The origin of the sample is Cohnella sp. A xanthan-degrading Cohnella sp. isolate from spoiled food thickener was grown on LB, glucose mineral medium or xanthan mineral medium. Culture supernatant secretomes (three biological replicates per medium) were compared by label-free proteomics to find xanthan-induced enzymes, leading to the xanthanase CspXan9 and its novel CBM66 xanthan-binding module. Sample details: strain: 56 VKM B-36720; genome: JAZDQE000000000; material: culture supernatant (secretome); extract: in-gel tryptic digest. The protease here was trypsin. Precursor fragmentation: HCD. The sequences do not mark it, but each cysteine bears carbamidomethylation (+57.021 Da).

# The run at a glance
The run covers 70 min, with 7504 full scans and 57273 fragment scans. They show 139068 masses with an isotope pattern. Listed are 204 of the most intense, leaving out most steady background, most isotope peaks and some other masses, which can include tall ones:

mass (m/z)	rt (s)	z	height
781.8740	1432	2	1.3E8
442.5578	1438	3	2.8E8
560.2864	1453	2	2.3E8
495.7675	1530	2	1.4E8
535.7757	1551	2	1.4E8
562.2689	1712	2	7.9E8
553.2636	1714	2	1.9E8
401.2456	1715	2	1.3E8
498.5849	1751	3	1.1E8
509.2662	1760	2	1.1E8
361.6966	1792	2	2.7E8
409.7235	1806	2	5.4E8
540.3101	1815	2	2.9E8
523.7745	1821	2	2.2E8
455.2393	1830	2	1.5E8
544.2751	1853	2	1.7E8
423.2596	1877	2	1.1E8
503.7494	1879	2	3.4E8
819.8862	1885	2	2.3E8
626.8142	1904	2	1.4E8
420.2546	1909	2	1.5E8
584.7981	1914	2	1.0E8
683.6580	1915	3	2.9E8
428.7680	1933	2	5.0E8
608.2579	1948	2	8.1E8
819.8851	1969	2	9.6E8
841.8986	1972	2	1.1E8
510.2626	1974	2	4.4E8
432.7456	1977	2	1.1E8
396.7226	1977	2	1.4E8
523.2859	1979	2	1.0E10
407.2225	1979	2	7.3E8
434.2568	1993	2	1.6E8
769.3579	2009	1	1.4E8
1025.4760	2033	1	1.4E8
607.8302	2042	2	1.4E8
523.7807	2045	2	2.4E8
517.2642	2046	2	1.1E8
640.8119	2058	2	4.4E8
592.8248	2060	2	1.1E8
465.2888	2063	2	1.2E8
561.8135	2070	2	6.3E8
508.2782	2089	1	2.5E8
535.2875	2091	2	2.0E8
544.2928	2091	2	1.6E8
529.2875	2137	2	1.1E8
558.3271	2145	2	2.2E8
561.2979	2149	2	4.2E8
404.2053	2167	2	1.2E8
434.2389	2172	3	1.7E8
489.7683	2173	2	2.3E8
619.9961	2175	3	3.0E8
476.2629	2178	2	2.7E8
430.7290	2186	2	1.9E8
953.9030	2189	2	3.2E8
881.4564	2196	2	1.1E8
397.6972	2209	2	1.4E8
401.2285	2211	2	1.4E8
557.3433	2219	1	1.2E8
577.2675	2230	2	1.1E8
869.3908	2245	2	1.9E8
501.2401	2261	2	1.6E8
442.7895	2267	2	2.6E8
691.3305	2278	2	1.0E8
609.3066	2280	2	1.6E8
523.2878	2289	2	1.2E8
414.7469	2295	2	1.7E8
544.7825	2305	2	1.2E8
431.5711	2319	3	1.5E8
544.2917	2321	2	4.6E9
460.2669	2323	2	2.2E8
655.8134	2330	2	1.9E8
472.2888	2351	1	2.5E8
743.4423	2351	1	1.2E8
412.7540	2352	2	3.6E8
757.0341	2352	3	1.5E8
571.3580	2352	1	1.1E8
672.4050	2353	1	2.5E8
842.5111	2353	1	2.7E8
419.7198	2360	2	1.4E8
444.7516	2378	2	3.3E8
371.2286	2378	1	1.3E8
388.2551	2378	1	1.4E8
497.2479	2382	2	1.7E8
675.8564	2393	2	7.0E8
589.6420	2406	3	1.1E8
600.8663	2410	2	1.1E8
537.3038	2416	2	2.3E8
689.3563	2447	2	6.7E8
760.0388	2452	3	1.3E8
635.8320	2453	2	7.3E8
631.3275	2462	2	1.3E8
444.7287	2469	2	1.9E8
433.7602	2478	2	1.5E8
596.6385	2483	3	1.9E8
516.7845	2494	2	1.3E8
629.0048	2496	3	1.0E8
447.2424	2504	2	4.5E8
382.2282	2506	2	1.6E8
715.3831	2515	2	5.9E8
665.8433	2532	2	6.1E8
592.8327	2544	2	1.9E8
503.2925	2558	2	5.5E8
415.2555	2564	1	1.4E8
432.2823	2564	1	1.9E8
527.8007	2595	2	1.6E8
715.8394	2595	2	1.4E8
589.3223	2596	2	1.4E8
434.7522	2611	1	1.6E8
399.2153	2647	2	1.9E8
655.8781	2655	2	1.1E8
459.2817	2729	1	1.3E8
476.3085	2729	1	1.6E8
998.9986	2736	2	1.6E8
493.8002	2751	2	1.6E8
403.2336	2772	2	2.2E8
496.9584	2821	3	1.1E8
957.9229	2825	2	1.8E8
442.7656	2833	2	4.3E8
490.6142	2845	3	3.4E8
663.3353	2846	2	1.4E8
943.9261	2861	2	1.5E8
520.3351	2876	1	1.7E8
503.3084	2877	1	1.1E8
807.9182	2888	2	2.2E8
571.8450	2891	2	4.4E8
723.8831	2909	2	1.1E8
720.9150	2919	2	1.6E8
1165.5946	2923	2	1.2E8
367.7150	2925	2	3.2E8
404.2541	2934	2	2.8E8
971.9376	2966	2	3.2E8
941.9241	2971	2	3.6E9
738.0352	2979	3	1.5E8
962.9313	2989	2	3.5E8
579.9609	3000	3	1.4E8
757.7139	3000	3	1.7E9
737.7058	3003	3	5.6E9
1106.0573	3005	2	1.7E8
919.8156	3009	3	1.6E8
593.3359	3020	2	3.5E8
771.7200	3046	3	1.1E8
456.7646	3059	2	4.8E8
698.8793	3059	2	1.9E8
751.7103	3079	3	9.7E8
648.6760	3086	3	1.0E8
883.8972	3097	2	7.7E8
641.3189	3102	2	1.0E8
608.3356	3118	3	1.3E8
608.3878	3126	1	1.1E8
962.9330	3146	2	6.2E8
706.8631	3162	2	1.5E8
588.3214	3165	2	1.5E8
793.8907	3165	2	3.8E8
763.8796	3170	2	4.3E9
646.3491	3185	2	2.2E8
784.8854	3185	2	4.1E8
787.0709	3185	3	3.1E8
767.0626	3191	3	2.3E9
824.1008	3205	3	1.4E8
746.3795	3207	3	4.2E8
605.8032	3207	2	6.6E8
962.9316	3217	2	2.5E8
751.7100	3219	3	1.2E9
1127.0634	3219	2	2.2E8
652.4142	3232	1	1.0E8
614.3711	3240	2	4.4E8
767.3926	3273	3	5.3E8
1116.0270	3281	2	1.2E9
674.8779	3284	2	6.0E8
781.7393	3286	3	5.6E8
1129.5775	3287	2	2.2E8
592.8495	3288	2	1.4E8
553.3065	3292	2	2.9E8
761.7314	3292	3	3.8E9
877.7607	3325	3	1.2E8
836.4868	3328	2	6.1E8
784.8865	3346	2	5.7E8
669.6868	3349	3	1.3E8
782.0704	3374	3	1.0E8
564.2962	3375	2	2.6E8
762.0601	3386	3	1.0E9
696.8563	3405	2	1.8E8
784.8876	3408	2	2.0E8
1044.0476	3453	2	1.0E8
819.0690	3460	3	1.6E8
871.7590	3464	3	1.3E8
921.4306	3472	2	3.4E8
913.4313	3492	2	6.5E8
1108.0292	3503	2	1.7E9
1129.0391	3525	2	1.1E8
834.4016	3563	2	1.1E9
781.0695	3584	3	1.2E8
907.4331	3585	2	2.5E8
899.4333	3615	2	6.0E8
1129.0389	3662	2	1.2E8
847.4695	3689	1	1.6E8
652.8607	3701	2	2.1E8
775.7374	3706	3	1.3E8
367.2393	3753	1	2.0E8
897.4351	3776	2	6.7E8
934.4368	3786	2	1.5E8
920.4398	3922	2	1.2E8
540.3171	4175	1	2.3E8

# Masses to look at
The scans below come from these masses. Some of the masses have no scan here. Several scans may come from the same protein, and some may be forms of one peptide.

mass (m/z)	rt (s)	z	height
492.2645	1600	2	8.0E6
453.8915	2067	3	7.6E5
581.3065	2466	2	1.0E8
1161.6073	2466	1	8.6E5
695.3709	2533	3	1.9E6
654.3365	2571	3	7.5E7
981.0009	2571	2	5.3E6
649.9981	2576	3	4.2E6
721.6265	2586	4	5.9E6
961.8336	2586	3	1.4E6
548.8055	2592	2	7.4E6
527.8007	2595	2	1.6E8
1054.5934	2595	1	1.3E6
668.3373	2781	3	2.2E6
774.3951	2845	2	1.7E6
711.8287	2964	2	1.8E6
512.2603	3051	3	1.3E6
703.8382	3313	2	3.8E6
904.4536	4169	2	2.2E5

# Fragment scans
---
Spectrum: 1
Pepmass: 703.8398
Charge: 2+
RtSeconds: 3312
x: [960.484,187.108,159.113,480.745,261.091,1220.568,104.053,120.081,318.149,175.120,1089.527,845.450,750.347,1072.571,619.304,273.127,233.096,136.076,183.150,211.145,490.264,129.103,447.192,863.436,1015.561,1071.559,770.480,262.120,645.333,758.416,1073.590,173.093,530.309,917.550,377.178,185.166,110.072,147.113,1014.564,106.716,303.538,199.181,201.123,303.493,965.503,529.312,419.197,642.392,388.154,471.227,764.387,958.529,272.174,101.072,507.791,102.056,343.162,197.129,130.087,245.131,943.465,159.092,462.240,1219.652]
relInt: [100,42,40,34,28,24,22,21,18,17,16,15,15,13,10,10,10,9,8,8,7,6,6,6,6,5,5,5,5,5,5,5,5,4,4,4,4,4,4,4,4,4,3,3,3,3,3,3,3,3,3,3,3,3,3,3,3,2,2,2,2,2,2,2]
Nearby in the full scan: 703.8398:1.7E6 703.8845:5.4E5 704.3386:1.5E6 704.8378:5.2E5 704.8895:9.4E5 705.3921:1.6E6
Proposed peptide: SVMEPLMELSDR
Posterior probability: 0.99
Protein: Anti-sigma factor antagonist (KB449_21720, A0ABT6TLI0, Cohnella hashimotonis)
Fragment annotation: 102.056 immonium E, 104.053 immonium M, 159.113 a2, 175.120 y1, 183.150 int. PL-CO, 187.108 b2, 201.123 int. LS, 211.145 int. PL, 233.096 int. ME-CO, 245.131 int. LM, 261.091 int. ME, 318.149 b3, 377.178 y3, 419.197 a4, 447.192 b4, 471.227 int. MEPL, 480.745 y8++, 490.264 y4, 619.304 y5, 750.347 y6, 863.436 y7, 943.465 y8-NH3, 960.484 y8, 1089.527 y9, 1220.568 y10

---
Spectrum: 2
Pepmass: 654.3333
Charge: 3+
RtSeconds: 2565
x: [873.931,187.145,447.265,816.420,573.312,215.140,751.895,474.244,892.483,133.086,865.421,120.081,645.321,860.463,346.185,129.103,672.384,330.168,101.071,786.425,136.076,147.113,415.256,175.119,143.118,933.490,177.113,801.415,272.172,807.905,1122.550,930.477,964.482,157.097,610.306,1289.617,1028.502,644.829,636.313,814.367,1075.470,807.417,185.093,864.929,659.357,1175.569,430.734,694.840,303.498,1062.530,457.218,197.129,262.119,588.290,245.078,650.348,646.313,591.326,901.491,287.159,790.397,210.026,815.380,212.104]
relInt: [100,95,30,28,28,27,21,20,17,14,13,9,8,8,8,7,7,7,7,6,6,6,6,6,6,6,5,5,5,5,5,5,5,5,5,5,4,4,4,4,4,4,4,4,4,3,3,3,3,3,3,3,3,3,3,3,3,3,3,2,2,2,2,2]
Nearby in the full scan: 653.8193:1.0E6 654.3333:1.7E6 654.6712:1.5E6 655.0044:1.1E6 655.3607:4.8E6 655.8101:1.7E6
Proposed peptide: TLDEGQRVEFNVVQGNR
Posterior probability: 0.99
Protein: Cold-shock protein (KB449_26725, A0ABT6TNZ9, Cohnella hashimotonis)
Fragment annotation: 101.071 immonium Q, 120.081 immonium F, 175.119 y1, 187.145 a2, 197.129 b2-H2O, 215.140 b2, 245.078 int. DE, 262.119 int. FN, 287.159 y5++, 330.168 b3, 346.185 y3, 457.218 y4-NH3, 474.244 y4, 573.312 y5, 588.290 b10++, 636.313 b11-H2O++, 650.348 y11-H2O++, 659.357 y11++, 672.384 y6, 694.840 b12++, 751.895 y13++, 786.425 y7, 807.417 y14-H2O++, 807.905 y14-NH3++, 816.420 y14++, 864.929 y15-H2O++, 865.421 y15-NH3++, 873.931 y15++, 930.477 y16++, 933.490 y8, 1028.502 b9, 1062.530 y9, 1175.569 b10, 1289.617 b11

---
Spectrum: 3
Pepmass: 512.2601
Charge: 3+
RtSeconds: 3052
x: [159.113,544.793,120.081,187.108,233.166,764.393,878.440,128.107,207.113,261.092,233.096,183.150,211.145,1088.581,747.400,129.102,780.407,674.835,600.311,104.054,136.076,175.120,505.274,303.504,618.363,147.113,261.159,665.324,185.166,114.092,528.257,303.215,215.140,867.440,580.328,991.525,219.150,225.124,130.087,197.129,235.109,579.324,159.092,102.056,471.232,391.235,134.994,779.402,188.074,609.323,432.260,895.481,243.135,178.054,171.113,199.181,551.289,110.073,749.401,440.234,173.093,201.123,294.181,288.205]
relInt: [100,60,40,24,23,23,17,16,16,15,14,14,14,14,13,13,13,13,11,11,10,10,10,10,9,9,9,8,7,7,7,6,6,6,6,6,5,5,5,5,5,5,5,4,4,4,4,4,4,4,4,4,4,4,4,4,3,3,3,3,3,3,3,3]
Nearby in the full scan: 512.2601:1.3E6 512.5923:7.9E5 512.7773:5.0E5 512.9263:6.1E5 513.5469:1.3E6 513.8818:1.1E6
Relative to scan 1, the neutral mass is about 128.09 Da heavier. Shared peaks include scan 1's b2. Shifted by that mass: scan 1's y1 to 303.215 (y2 here), y3 to 505.274 (y4 here), y4 to 618.363 (y5 here), y5 to 747.400 (y6 here), y6 to 878.440 (y7 here).
Proposed peptide: SVMEPLMELSDRK
Posterior probability: 0.99
Protein: Anti-sigma factor antagonist (KB449_21720, A0ABT6TLI0, Cohnella hashimotonis)
Fragment annotation: 102.056 immonium E, 104.054 immonium M, 129.102 y1-H2O, 130.087 y1-NH3, 147.113 y1, 159.113 a2, 183.150 int. PL-CO, 187.108 b2, 201.123 int. LS, 211.145 int. PL, 215.140 int. EL-CO, 225.124 int. EL-H2O, 233.096 int. ME-CO, 243.135 int. EL, 261.092 int. ME, 303.215 y2, 471.232 int. MEPL, 505.274 y4, 544.793 y9++, 600.311 y10-H2O++, 618.363 y5, 674.835 y11++, 747.400 y6, 878.440 y7, 991.525 y8, 1088.581 y9

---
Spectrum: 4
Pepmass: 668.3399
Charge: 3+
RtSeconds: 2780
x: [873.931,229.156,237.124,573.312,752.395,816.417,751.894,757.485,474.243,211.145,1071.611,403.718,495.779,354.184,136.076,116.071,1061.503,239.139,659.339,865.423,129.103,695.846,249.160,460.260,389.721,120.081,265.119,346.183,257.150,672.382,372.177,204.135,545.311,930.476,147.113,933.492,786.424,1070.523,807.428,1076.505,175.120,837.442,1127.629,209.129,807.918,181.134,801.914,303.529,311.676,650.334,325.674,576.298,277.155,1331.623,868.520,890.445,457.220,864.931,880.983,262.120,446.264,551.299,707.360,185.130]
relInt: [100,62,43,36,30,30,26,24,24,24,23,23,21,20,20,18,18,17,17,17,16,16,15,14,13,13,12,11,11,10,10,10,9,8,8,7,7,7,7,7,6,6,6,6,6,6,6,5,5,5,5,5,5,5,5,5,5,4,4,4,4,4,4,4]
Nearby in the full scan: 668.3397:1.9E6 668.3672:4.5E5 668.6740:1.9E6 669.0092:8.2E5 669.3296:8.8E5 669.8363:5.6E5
Relative to scan 2, this peptide measures about 42.02 Da heavier. Shared peaks include scan 2's y5, y6, y7, y8, y13++, y14++, y15++ and y16++. Moved by the same mass: that scan's b3 to 372.177, b9 to 1070.523, b11 to 1331.623.
Proposed peptide: (ac)-TLDEGQRVEFNVVQGNR
Posterior probability: 0.85
Protein: Cold-shock protein (KB449_26725, A0ABT6TNZ9, Cohnella hashimotonis)
Fragment annotation: 116.071 a1, 120.081 immonium F, 175.120 y1, 229.156 a2, 239.139 b2-H2O, 257.150 b2, 262.120 int. FN, 346.183 y3, 372.177 b3, 457.220 y4-NH3, 460.260 int. FNVV, 474.243 y4, 573.312 y5, 672.382 y6, 751.894 y13++, 752.395 y13++ M+1, 786.424 y7, 816.417 y14++, 864.931 y15-H2O++, 865.423 y15-NH3++, 873.931 y15++, 930.476 y16++, 933.492 y8, 1070.523 b9, 1331.623 b11

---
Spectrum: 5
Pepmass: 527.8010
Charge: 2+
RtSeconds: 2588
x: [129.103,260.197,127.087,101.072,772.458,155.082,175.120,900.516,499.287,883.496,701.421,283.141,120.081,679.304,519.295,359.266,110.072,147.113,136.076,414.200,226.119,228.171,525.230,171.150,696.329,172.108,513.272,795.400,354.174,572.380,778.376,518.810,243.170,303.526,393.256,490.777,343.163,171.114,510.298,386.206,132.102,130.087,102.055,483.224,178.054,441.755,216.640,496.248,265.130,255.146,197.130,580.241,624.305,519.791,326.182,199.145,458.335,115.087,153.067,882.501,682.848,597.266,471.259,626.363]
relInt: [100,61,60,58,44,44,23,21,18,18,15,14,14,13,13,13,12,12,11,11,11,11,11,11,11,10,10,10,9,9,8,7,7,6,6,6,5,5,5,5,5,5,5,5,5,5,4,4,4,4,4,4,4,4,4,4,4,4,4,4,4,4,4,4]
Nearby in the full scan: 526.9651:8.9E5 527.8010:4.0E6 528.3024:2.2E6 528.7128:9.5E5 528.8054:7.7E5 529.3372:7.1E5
Proposed peptide: GPQAENVVKL
Posterior probability: 0.99
Protein: Cold-shock protein (KB449_26725, A0ABT6TNZ9, Cohnella hashimotonis)
Fragment annotation: 101.072 immonium Q, 102.055 immonium E, 127.087 a2, 132.102 y1, 155.082 b2, 171.150 int. VV-CO, 199.145 int. VV, 226.119 int. PQ, 228.171 int. VK, 243.170 y2-NH3, 255.146 a3, 260.197 y2, 265.130 b3-H2O, 283.141 b3, 326.182 a4, 343.163 int. ENV, 354.174 b4, 359.266 y3, 414.200 int. AENV, 441.755 y8-H2O++, 458.335 y4, 483.224 b5, 490.777 y9-NH3++, 499.287 y9++, 572.380 y5, 580.241 b6-NH3, 597.266 b6, 679.304 b7-NH3, 696.329 b7, 701.421 y6, 772.458 y7, 778.376 b8-NH3, 795.400 b8, 882.501 y8-H2O, 883.496 y8-NH3, 900.516 y8

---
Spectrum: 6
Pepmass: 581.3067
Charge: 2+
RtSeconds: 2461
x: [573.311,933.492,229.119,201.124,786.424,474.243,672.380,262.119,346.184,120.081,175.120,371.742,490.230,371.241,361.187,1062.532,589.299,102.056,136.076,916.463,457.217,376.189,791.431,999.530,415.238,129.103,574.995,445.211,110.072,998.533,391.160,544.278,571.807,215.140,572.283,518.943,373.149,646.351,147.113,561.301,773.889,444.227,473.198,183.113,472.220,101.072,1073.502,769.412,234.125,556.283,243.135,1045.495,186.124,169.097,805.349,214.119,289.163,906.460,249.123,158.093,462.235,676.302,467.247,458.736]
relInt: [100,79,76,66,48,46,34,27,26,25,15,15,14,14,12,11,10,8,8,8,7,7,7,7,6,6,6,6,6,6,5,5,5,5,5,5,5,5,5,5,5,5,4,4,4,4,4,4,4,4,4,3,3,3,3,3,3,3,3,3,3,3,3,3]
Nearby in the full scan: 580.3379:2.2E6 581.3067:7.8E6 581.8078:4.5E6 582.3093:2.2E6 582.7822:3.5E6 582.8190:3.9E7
Against scan 2, this peptide measures about 799.38 Da lighter. Recurring here: that scan's y1, y3, y4, y5, y6, y7, y8 and y9. Moved by the same mass: that scan's b9 to 229.119 (b2 here), b10 to 376.189 (b3 here), b11 to 490.230 (b4 here).
Proposed peptide: VEFNVVQGNR
Posterior probability: 0.99
Protein: Cold-shock protein (KB449_26725, A0ABT6TNZ9, Cohnella hashimotonis)
Fragment annotation: 101.072 immonium Q, 102.056 immonium E, 120.081 immonium F, 158.093 y1-NH3, 175.120 y1, 186.124 int. NV-CO, 201.124 a2, 214.119 int. NV, 229.119 b2, 234.125 int. FN-CO, 262.119 int. FN, 289.163 y2, 346.184 y3, 361.187 int. FNV, 373.149 int. EFN-H2O, 376.189 b3, 391.160 int. EFN, 457.217 y4-NH3, 458.736 y8-NH3++, 462.235 a4, 467.247 y8++, 472.220 b4-H2O, 474.243 y4, 490.230 b4, 556.283 y5-NH3, 561.301 a5, 573.311 y5, 589.299 b5, 672.380 y6, 786.424 y7, 916.463 y8-NH3, 933.492 y8, 1062.532 y9

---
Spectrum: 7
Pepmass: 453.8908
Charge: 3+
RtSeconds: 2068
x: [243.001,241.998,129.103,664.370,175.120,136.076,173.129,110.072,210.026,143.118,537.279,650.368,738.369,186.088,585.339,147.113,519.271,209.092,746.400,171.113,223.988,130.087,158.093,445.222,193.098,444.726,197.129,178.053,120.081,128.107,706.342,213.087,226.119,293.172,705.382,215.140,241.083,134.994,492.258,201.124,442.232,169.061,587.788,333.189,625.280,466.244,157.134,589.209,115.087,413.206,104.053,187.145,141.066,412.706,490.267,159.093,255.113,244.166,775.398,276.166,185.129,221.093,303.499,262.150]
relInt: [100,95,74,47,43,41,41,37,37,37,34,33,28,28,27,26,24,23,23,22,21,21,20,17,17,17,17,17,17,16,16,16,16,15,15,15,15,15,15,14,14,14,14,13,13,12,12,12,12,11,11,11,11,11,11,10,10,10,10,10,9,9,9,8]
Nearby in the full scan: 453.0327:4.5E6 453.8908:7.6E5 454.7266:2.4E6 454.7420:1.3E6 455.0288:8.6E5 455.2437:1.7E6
Proposed peptide: ANAYGHGAVWSAR
Posterior probability: 0.99
Protein: Alanine racemase (alr, A0ABT6TKM3, Cohnella hashimotonis)
Fragment annotation: 110.072 immonium H, 136.076 immonium Y, 158.093 a2, 159.093 immonium W, 169.061 b2-NH3, 175.120 y1, 186.088 b2, 333.189 y3, 442.232 y8++, 519.271 y4, 587.788 y11++, 746.400 y7

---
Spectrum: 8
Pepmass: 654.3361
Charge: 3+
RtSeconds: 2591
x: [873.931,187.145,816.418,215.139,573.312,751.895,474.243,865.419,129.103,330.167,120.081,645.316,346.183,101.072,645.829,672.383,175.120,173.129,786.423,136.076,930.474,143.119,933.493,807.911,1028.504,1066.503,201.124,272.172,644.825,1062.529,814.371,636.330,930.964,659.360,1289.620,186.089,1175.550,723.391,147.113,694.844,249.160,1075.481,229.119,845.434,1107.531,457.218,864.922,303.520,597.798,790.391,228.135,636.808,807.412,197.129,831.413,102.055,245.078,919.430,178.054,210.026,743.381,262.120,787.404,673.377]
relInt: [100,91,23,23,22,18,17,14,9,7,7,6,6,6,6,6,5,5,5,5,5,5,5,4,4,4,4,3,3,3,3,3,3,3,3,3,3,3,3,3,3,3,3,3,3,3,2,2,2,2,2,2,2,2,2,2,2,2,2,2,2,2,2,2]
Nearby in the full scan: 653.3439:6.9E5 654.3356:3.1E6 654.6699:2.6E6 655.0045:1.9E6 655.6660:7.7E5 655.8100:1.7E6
Same precursor as scan 2 and at about the same time. Recurring here: scan 2's y7, y8, y9, y11++, y13++, y14++, y15++ and y16++.
Proposed peptide: TLDEGQRVEFNVVQGNR
Posterior probability: 0.99
Protein: Cold-shock protein (KB449_26725, A0ABT6TNZ9, Cohnella hashimotonis)
Fragment annotation: 101.072 immonium Q, 102.055 immonium E, 120.081 immonium F, 175.120 y1, 186.089 int. GQ, 187.145 a2, 197.129 b2-H2O, 201.124 int. LD-CO, 215.139 b2, 228.135 int. VQ, 229.119 int. LD, 245.078 int. DE, 262.120 int. FN, 330.167 b3, 346.183 y3, 457.218 y4-NH3, 474.243 y4, 573.312 y5, 645.316 b11++, 659.360 y11++, 672.383 y6, 694.844 b12++, 723.391 y12++, 743.381 y13-NH3++, 751.895 y13++, 786.423 y7, 807.412 y14-H2O++, 807.911 y14-NH3++, 816.418 y14++, 864.922 y15-H2O++, 865.419 y15-NH3++, 873.931 y15++, 930.474 y16++, 933.493 y8, 1028.504 b9, 1062.529 y9, 1289.620 b11

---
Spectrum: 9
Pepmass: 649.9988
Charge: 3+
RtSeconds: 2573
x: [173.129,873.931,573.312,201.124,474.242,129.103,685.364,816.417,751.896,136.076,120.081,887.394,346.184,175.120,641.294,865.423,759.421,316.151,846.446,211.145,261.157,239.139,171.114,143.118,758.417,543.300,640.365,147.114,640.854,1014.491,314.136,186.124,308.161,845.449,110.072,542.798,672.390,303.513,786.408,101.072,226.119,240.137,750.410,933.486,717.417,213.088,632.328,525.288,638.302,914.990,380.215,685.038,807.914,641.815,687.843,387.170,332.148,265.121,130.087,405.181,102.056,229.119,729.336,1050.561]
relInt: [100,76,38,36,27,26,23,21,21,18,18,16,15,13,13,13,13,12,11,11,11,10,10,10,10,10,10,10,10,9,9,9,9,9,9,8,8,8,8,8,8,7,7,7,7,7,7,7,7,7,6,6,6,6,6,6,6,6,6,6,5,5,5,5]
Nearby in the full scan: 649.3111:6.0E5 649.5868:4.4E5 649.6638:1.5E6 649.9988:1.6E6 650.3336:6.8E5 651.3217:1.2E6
Proposed peptide: SLDEGQRVEFNVVQGNR selected as M+1
Posterior probability: 0.99
Protein: a variant or close relative of Cold-shock protein (KB449_26725, A0ABT6TNZ9, Cohnella hashimotonis)
Fragment annotation: 101.072 immonium Q, 102.056 immonium E, 120.081 immonium F, 173.129 a2, 175.120 y1, 201.124 b2, 229.119 int. LD, 316.151 b3, 346.184 y3, 474.242 y4, 573.312 y5, 638.302 b11++, 687.843 b12++, 751.896 y13++, 816.417 y14++, 865.423 y15-NH3++, 873.931 y15++, 933.486 y8, 1014.491 b9

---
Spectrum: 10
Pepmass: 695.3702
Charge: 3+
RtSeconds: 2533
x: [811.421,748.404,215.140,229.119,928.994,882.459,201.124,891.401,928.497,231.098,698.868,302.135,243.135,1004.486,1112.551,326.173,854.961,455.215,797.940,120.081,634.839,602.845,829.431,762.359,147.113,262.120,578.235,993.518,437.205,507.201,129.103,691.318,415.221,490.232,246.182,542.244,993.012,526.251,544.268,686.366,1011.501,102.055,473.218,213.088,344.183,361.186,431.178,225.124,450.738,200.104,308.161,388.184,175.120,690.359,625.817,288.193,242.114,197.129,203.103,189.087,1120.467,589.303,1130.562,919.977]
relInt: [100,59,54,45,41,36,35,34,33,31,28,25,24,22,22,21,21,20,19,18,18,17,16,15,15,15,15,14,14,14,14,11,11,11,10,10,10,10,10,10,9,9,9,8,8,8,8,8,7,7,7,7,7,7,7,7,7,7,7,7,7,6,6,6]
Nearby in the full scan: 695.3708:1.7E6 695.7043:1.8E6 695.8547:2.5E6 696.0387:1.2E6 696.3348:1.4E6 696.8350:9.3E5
Compared with scan 6, the neutral mass is about 922.49 Da heavier. The peaks in common include scan 6's b2, b4 and b5. Shifted by that mass, divided by the ion's charge: scan 6's y8++ to 928.497 (y17++ here).
Proposed peptide: VEFNVVQGNRGPQAENVVK
Posterior probability: 0.99
Protein: Cold-shock protein (KB449_26725, A0ABT6TNZ9, Cohnella hashimotonis)
Fragment annotation: 102.055 immonium E, 120.081 immonium F, 129.103 y1-H2O, 147.113 y1, 201.124 a2, 229.119 b2, 246.182 y2, 361.186 int. FNV, 490.232 b4, 589.303 b5, 634.839 y12++, 690.359 y13-NH3++, 698.868 y13++, 748.404 y14++, 797.940 y15++, 854.961 y16++, 928.497 y17++, 928.994 y17++ M+1, 993.012 y18++, 993.518 y18++ M+1

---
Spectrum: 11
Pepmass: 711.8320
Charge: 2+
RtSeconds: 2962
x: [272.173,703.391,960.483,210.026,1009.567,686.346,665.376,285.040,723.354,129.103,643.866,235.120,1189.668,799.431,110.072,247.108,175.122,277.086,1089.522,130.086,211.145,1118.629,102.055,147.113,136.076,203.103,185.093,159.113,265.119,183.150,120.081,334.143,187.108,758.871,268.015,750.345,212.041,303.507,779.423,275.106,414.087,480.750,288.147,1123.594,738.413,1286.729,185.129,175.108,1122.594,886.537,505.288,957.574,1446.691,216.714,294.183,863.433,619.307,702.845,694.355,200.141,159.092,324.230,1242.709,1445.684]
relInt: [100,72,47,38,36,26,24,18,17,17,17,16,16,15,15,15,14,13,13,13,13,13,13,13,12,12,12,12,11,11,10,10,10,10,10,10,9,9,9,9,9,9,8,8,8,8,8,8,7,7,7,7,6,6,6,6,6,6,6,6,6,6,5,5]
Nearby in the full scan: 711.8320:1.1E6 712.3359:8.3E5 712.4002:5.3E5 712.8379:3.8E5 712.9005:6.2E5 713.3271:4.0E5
Against scan 1, this peptide measures about 15.98 Da heavier. Shared peaks include that scan's b2, y1, y5, y6, y7, y8, y8++ and y9.
Proposed peptide: SVM(ox)EPLMELSDR
Posterior probability: 0.90
Protein: Anti-sigma factor antagonist (KB449_21720, A0ABT6TLI0, Cohnella hashimotonis)
Fragment annotation: 102.055 immonium E, 159.113 a2, 175.122 y1, 187.108 b2, 334.143 b3, 480.750 y8++, 619.307 y5, 750.345 y6, 863.433 y7, 960.483 y8, 1089.522 y9

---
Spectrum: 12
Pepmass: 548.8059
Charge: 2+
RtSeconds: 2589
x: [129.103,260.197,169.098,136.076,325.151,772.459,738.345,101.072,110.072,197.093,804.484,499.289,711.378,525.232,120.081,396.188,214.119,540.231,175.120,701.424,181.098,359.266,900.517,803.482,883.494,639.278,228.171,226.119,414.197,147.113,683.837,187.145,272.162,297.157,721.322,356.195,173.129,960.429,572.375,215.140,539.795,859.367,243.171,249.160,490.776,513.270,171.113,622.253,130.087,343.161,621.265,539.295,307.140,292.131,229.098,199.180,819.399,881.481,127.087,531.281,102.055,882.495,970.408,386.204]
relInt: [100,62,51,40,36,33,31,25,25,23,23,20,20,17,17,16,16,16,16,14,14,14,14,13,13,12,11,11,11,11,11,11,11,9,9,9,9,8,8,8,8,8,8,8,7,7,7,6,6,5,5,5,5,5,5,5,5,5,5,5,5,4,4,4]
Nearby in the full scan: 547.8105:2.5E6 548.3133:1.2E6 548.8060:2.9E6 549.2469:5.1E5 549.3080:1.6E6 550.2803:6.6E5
Relative to scan 5, this peptide measures about 42.01 Da heavier. Recurring here: scan 5's y2, y3, y5, y6, y7, y8 and y9++. Moved by the same mass: that scan's b2 to 197.093, b3 to 325.151, b4 to 396.188, b5 to 525.232, b6 to 639.278.
Proposed peptide: (ac)-GPQAENVVKL
Posterior probability: 0.90
Protein: Cold-shock protein (KB449_26725, A0ABT6TNZ9, Cohnella hashimotonis)
Fragment annotation: 101.072 immonium Q, 102.055 immonium E, 169.098 a2, 197.093 b2, 214.119 int. NV, 226.119 int. PQ, 228.171 int. VK, 243.171 y2-NH3, 260.197 y2, 297.157 a3, 307.140 b3-H2O, 325.151 b3, 343.161 int. ENV, 359.266 y3, 396.188 b4, 414.197 int. AENV, 490.776 y9-NH3++, 499.289 y9++, 525.232 b5, 539.795 precursor-H2O++, 572.375 y5, 621.265 b6-H2O, 622.253 b6-NH3, 639.278 b6, 701.424 y6, 721.322 b7-NH3, 738.345 b7, 772.459 y7, 819.399 b8-H2O, 883.494 y8-NH3, 900.517 y8

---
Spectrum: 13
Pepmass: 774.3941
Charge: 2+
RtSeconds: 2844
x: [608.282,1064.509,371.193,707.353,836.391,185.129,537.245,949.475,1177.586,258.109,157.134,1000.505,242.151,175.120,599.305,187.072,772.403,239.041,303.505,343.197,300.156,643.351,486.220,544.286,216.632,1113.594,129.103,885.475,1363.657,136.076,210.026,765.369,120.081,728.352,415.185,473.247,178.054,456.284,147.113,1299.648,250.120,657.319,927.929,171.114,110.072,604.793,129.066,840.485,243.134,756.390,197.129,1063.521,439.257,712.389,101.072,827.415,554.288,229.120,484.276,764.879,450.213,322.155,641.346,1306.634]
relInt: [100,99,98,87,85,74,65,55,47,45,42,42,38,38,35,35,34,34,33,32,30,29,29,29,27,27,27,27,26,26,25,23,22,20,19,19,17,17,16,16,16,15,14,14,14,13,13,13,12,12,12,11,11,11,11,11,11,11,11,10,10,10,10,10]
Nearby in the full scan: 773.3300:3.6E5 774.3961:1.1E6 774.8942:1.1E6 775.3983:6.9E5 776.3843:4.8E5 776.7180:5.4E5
Proposed peptide: IAGELDLEVASQM(ox)R
Posterior probability: 0.99
Protein: Anti-sigma factor antagonist (KB449_21720, A0ABT6TLI0, Cohnella hashimotonis)
Fragment annotation: 101.072 immonium Q, 129.066 int. AG, 157.134 a2, 171.114 int. VA, 175.120 y1, 185.129 b2, 187.072 int. GE, 229.120 int. LD, 242.151 b3, 243.134 int. EL, 258.109 int. AGE, 300.156 int. GEL, 322.155 y2, 343.197 a4, 371.193 b4, 415.185 int. GELD, 450.213 y3, 456.284 a5, 473.247 y4-CH4SO, 484.276 b5, 537.245 y4, 544.286 y5-CH4SO, 599.305 b6, 608.282 y5, 643.351 y6-CH4SO, 707.353 y6, 712.389 b7, 836.391 y7, 949.475 y8, 1000.505 y9-CH4SO, 1064.509 y9, 1113.594 y10-CH4SO, 1177.586 y10, 1299.648 y12-CH4SO, 1306.634 y11, 1363.657 y12

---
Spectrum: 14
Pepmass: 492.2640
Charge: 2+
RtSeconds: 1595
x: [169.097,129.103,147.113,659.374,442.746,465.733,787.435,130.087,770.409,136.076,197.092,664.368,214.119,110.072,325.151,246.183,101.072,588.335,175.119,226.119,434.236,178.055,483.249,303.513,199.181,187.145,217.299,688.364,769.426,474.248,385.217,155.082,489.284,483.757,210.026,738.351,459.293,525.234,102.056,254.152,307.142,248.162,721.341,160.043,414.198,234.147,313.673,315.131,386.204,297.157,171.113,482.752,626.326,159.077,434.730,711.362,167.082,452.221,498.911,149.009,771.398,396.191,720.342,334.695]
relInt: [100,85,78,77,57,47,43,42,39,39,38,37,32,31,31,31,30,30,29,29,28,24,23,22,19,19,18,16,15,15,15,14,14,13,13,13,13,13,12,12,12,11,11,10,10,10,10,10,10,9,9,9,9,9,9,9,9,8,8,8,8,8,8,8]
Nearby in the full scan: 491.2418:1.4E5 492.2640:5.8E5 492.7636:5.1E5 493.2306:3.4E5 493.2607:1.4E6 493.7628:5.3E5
Relative to scan 12, the neutral mass is about 113.08 Da lighter. Shared peaks include scan 12's b2, b3, b4, b5 and b7. Shifted by that mass: scan 12's y2 to 147.113 (y1 here), y3 to 246.183 (y2 here), y5 to 459.293 (y4 here), y6 to 588.335 (y5 here), y7 to 659.374 (y6 here).
Proposed peptide: (ac)-GPQAENVVK
Posterior probability: 0.85
Protein: Cold-shock protein (KB449_26725, A0ABT6TNZ9, Cohnella hashimotonis)
Fragment annotation: 101.072 immonium Q, 102.056 immonium E, 129.103 y1-H2O, 130.087 y1-NH3, 147.113 y1, 169.097 a2, 197.092 b2, 214.119 int. NV, 226.119 int. PQ, 246.183 y2, 297.157 a3, 307.142 b3-H2O, 315.131 int. AEN, 325.151 b3, 385.217 y7-H2O++, 396.191 b4, 414.198 int. AENV, 434.236 y8-NH3++, 442.746 y8++, 459.293 y4, 483.757 precursor-NH3++, 525.234 b5, 588.335 y5, 659.374 y6, 720.342 b7-H2O, 738.351 b7, 769.426 y7-H2O, 770.409 y7-NH3, 787.435 y7

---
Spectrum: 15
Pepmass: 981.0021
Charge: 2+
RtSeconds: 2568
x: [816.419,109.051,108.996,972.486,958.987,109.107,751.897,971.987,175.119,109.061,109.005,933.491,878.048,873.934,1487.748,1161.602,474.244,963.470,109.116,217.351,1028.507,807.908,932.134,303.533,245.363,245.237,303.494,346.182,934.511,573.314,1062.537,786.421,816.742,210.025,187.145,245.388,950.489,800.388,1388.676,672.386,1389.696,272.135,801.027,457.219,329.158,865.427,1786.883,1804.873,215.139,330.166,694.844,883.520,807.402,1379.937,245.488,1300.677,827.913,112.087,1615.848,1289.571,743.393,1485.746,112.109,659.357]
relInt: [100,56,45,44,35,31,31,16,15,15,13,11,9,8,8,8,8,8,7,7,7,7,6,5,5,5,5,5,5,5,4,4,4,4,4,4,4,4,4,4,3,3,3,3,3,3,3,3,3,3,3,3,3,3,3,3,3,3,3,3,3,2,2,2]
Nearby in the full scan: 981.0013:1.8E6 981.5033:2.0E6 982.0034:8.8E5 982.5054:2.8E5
Same neutral mass as scan 8, at another charge and at about the same time. Recurring here: scan 8's y6, y7, y8, y9, y11++, y13++, y14++ and y15++.
Proposed peptide: TLDEGQRVEFNVVQGNR
Posterior probability: 0.99
Protein: Cold-shock protein (KB449_26725, A0ABT6TNZ9, Cohnella hashimotonis)
Fragment annotation: 112.087 immonium R-NH3, 175.119 y1, 187.145 a2, 215.139 b2, 272.135 y2-NH3, 329.158 y3-NH3, 330.166 b3, 346.182 y3, 457.219 y4-NH3, 474.244 y4, 573.314 y5, 659.357 y11++, 672.386 y6, 694.844 b12++, 743.393 y13-NH3++, 751.897 y13++, 786.421 y7, 800.388 b7, 807.402 y14-H2O++, 807.908 y14-NH3++, 816.419 y14++, 827.913 b15-H2O++, 865.427 y15-NH3++, 873.934 y15++, 933.491 y8, 971.987 precursor-H2O++, 972.486 precursor-NH3++, 1028.507 b9, 1062.537 y9, 1161.602 y10, 1300.677 y11-NH3, 1388.676 b12, 1485.746 y13-NH3, 1487.748 b13, 1786.883 b16

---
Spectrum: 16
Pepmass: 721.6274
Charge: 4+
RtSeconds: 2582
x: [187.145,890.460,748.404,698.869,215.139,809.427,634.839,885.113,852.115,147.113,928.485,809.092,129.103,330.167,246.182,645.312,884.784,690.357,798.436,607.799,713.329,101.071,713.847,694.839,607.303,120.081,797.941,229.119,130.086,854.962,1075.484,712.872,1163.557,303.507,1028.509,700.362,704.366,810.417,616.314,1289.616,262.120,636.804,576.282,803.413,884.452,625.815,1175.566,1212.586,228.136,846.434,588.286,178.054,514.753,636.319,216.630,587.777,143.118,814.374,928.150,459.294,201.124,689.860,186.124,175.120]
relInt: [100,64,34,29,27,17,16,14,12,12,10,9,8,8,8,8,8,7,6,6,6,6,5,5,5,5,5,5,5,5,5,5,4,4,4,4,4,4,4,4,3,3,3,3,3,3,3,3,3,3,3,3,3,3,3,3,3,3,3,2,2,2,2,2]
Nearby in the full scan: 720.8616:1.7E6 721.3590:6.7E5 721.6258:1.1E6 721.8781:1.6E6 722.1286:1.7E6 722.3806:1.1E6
Relative to scan 10, the neutral mass is about 799.39 Da heavier. Recurring here: that scan's y1, y2, y12++, y13++, y14++, y15++, y16++ and y17++. Shifted by that mass: scan 10's b2 to 1028.509 (b9 here), b4 to 1289.616 (b11 here).
Proposed peptide: TLDEGQRVEFNVVQGNRGPQAENVVK
Posterior probability: 0.99
Protein: Cold-shock protein (KB449_26725, A0ABT6TNZ9, Cohnella hashimotonis)
Fragment annotation: 101.071 immonium Q, 120.081 immonium F, 129.103 y1-H2O, 130.086 y1-NH3, 147.113 y1, 187.145 a2, 201.124 int. LD-CO, 215.139 b2, 228.136 int. VQ, 229.119 int. LD, 246.182 y2, 262.120 int. FN, 330.167 b3, 459.294 y4, 514.753 b9++, 588.286 b10++, 634.839 y12++, 636.804 b11-NH3++, 645.312 b11++, 689.860 y13-H2O++, 690.357 y13-NH3++, 694.839 b12++, 698.869 y13++, 748.404 y14++, 797.941 y15++, 798.436 y15++ M+1, 809.092 y22+++, 809.427 y22+++ M+1, 852.115 y23+++, 854.962 y16++, 890.460 y24+++, 928.150 y25+++, 928.485 y17++, 1028.509 b9, 1175.566 b10, 1289.616 b11

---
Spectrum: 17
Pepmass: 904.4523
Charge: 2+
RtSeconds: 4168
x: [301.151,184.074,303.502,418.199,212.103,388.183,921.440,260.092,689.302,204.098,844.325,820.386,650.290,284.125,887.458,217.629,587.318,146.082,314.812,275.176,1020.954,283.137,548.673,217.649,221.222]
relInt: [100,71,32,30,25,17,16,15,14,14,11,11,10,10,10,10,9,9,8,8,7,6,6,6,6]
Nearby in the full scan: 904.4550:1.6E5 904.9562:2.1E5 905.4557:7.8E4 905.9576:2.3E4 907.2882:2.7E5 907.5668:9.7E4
Proposed peptide: (ac)-LFDMTGITPFLAASPNA
Posterior probability: 0.40
Protein: Anti-sigma factor antagonist (KB449_21720, A0ABT6TLI0, Cohnella hashimotonis), if the peptide is right
Fragment annotation: 204.098 y2, 212.103 int. PN, 275.176 a2, 284.125 y3-NH3, 301.151 y3, 388.183 y4, 418.199 b3, 587.318 int. PFLAAS, 650.290 b5, 689.302 b6-H2O, 820.386 b7, 887.458 y9, 921.440 b8

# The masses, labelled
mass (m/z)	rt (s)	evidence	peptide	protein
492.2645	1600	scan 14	(ac)-GPQAENVVK	Cold-shock protein (A0ABT6TNZ9)
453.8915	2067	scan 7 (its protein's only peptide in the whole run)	ANAYGHGAVWSAR	alr (rests on one peptide)
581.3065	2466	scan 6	VEFNVVQGNR	Cold-shock protein (A0ABT6TNZ9)
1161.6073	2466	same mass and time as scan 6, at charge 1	VEFNVVQGNR	Cold-shock protein (A0ABT6TNZ9)
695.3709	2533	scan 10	VEFNVVQGNRGPQAENVVK	Cold-shock protein (A0ABT6TNZ9)
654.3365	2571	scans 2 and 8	TLDEGQRVEFNVVQGNR	Cold-shock protein (A0ABT6TNZ9)
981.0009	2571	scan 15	TLDEGQRVEFNVVQGNR	Cold-shock protein (A0ABT6TNZ9)
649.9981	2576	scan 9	SLDEGQRVEFNVVQGNR selected as M+1	a variant or close relative of Cold-shock protein (A0ABT6TNZ9)
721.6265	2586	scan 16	TLDEGQRVEFNVVQGNRGPQAENVVK	Cold-shock protein (A0ABT6TNZ9)
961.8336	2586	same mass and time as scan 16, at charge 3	TLDEGQRVEFNVVQGNRGPQAENVVK	Cold-shock protein (A0ABT6TNZ9)
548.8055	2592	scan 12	(ac)-GPQAENVVKL	Cold-shock protein (A0ABT6TNZ9)
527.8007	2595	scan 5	GPQAENVVKL	Cold-shock protein (A0ABT6TNZ9)
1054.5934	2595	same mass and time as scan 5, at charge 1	GPQAENVVKL	Cold-shock protein (A0ABT6TNZ9)
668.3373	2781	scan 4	(ac)-TLDEGQRVEFNVVQGNR	Cold-shock protein (A0ABT6TNZ9)
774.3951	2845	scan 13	IAGELDLEVASQM(ox)R	Anti-sigma factor antagonist (A0ABT6TLI0)
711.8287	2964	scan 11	SVM(ox)EPLMELSDR	Anti-sigma factor antagonist (A0ABT6TLI0)
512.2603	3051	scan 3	SVMEPLMELSDRK	Anti-sigma factor antagonist (A0ABT6TLI0)
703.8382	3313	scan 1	SVMEPLMELSDR	Anti-sigma factor antagonist (A0ABT6TLI0)
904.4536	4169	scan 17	(ac)-LFDMTGITPFLAASPNA (only a guess)	Anti-sigma factor antagonist (A0ABT6TLI0), if the peptide is right

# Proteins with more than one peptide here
- Scans 1, 3, 11 and 13: 3 peptides of Anti-sigma factor antagonist (KB449_21720, A0ABT6TLI0, Cohnella hashimotonis). These scans cover residues 21-47 of its 108 residues. Scan 17 may belong here too.
- Scans 2, 4, 5, 6, 8, 9, 10, 12, 14, 15 and 16: 7 peptides of Cold-shock protein (KB449_26725, A0ABT6TNZ9, Cohnella hashimotonis) or of its close relatives.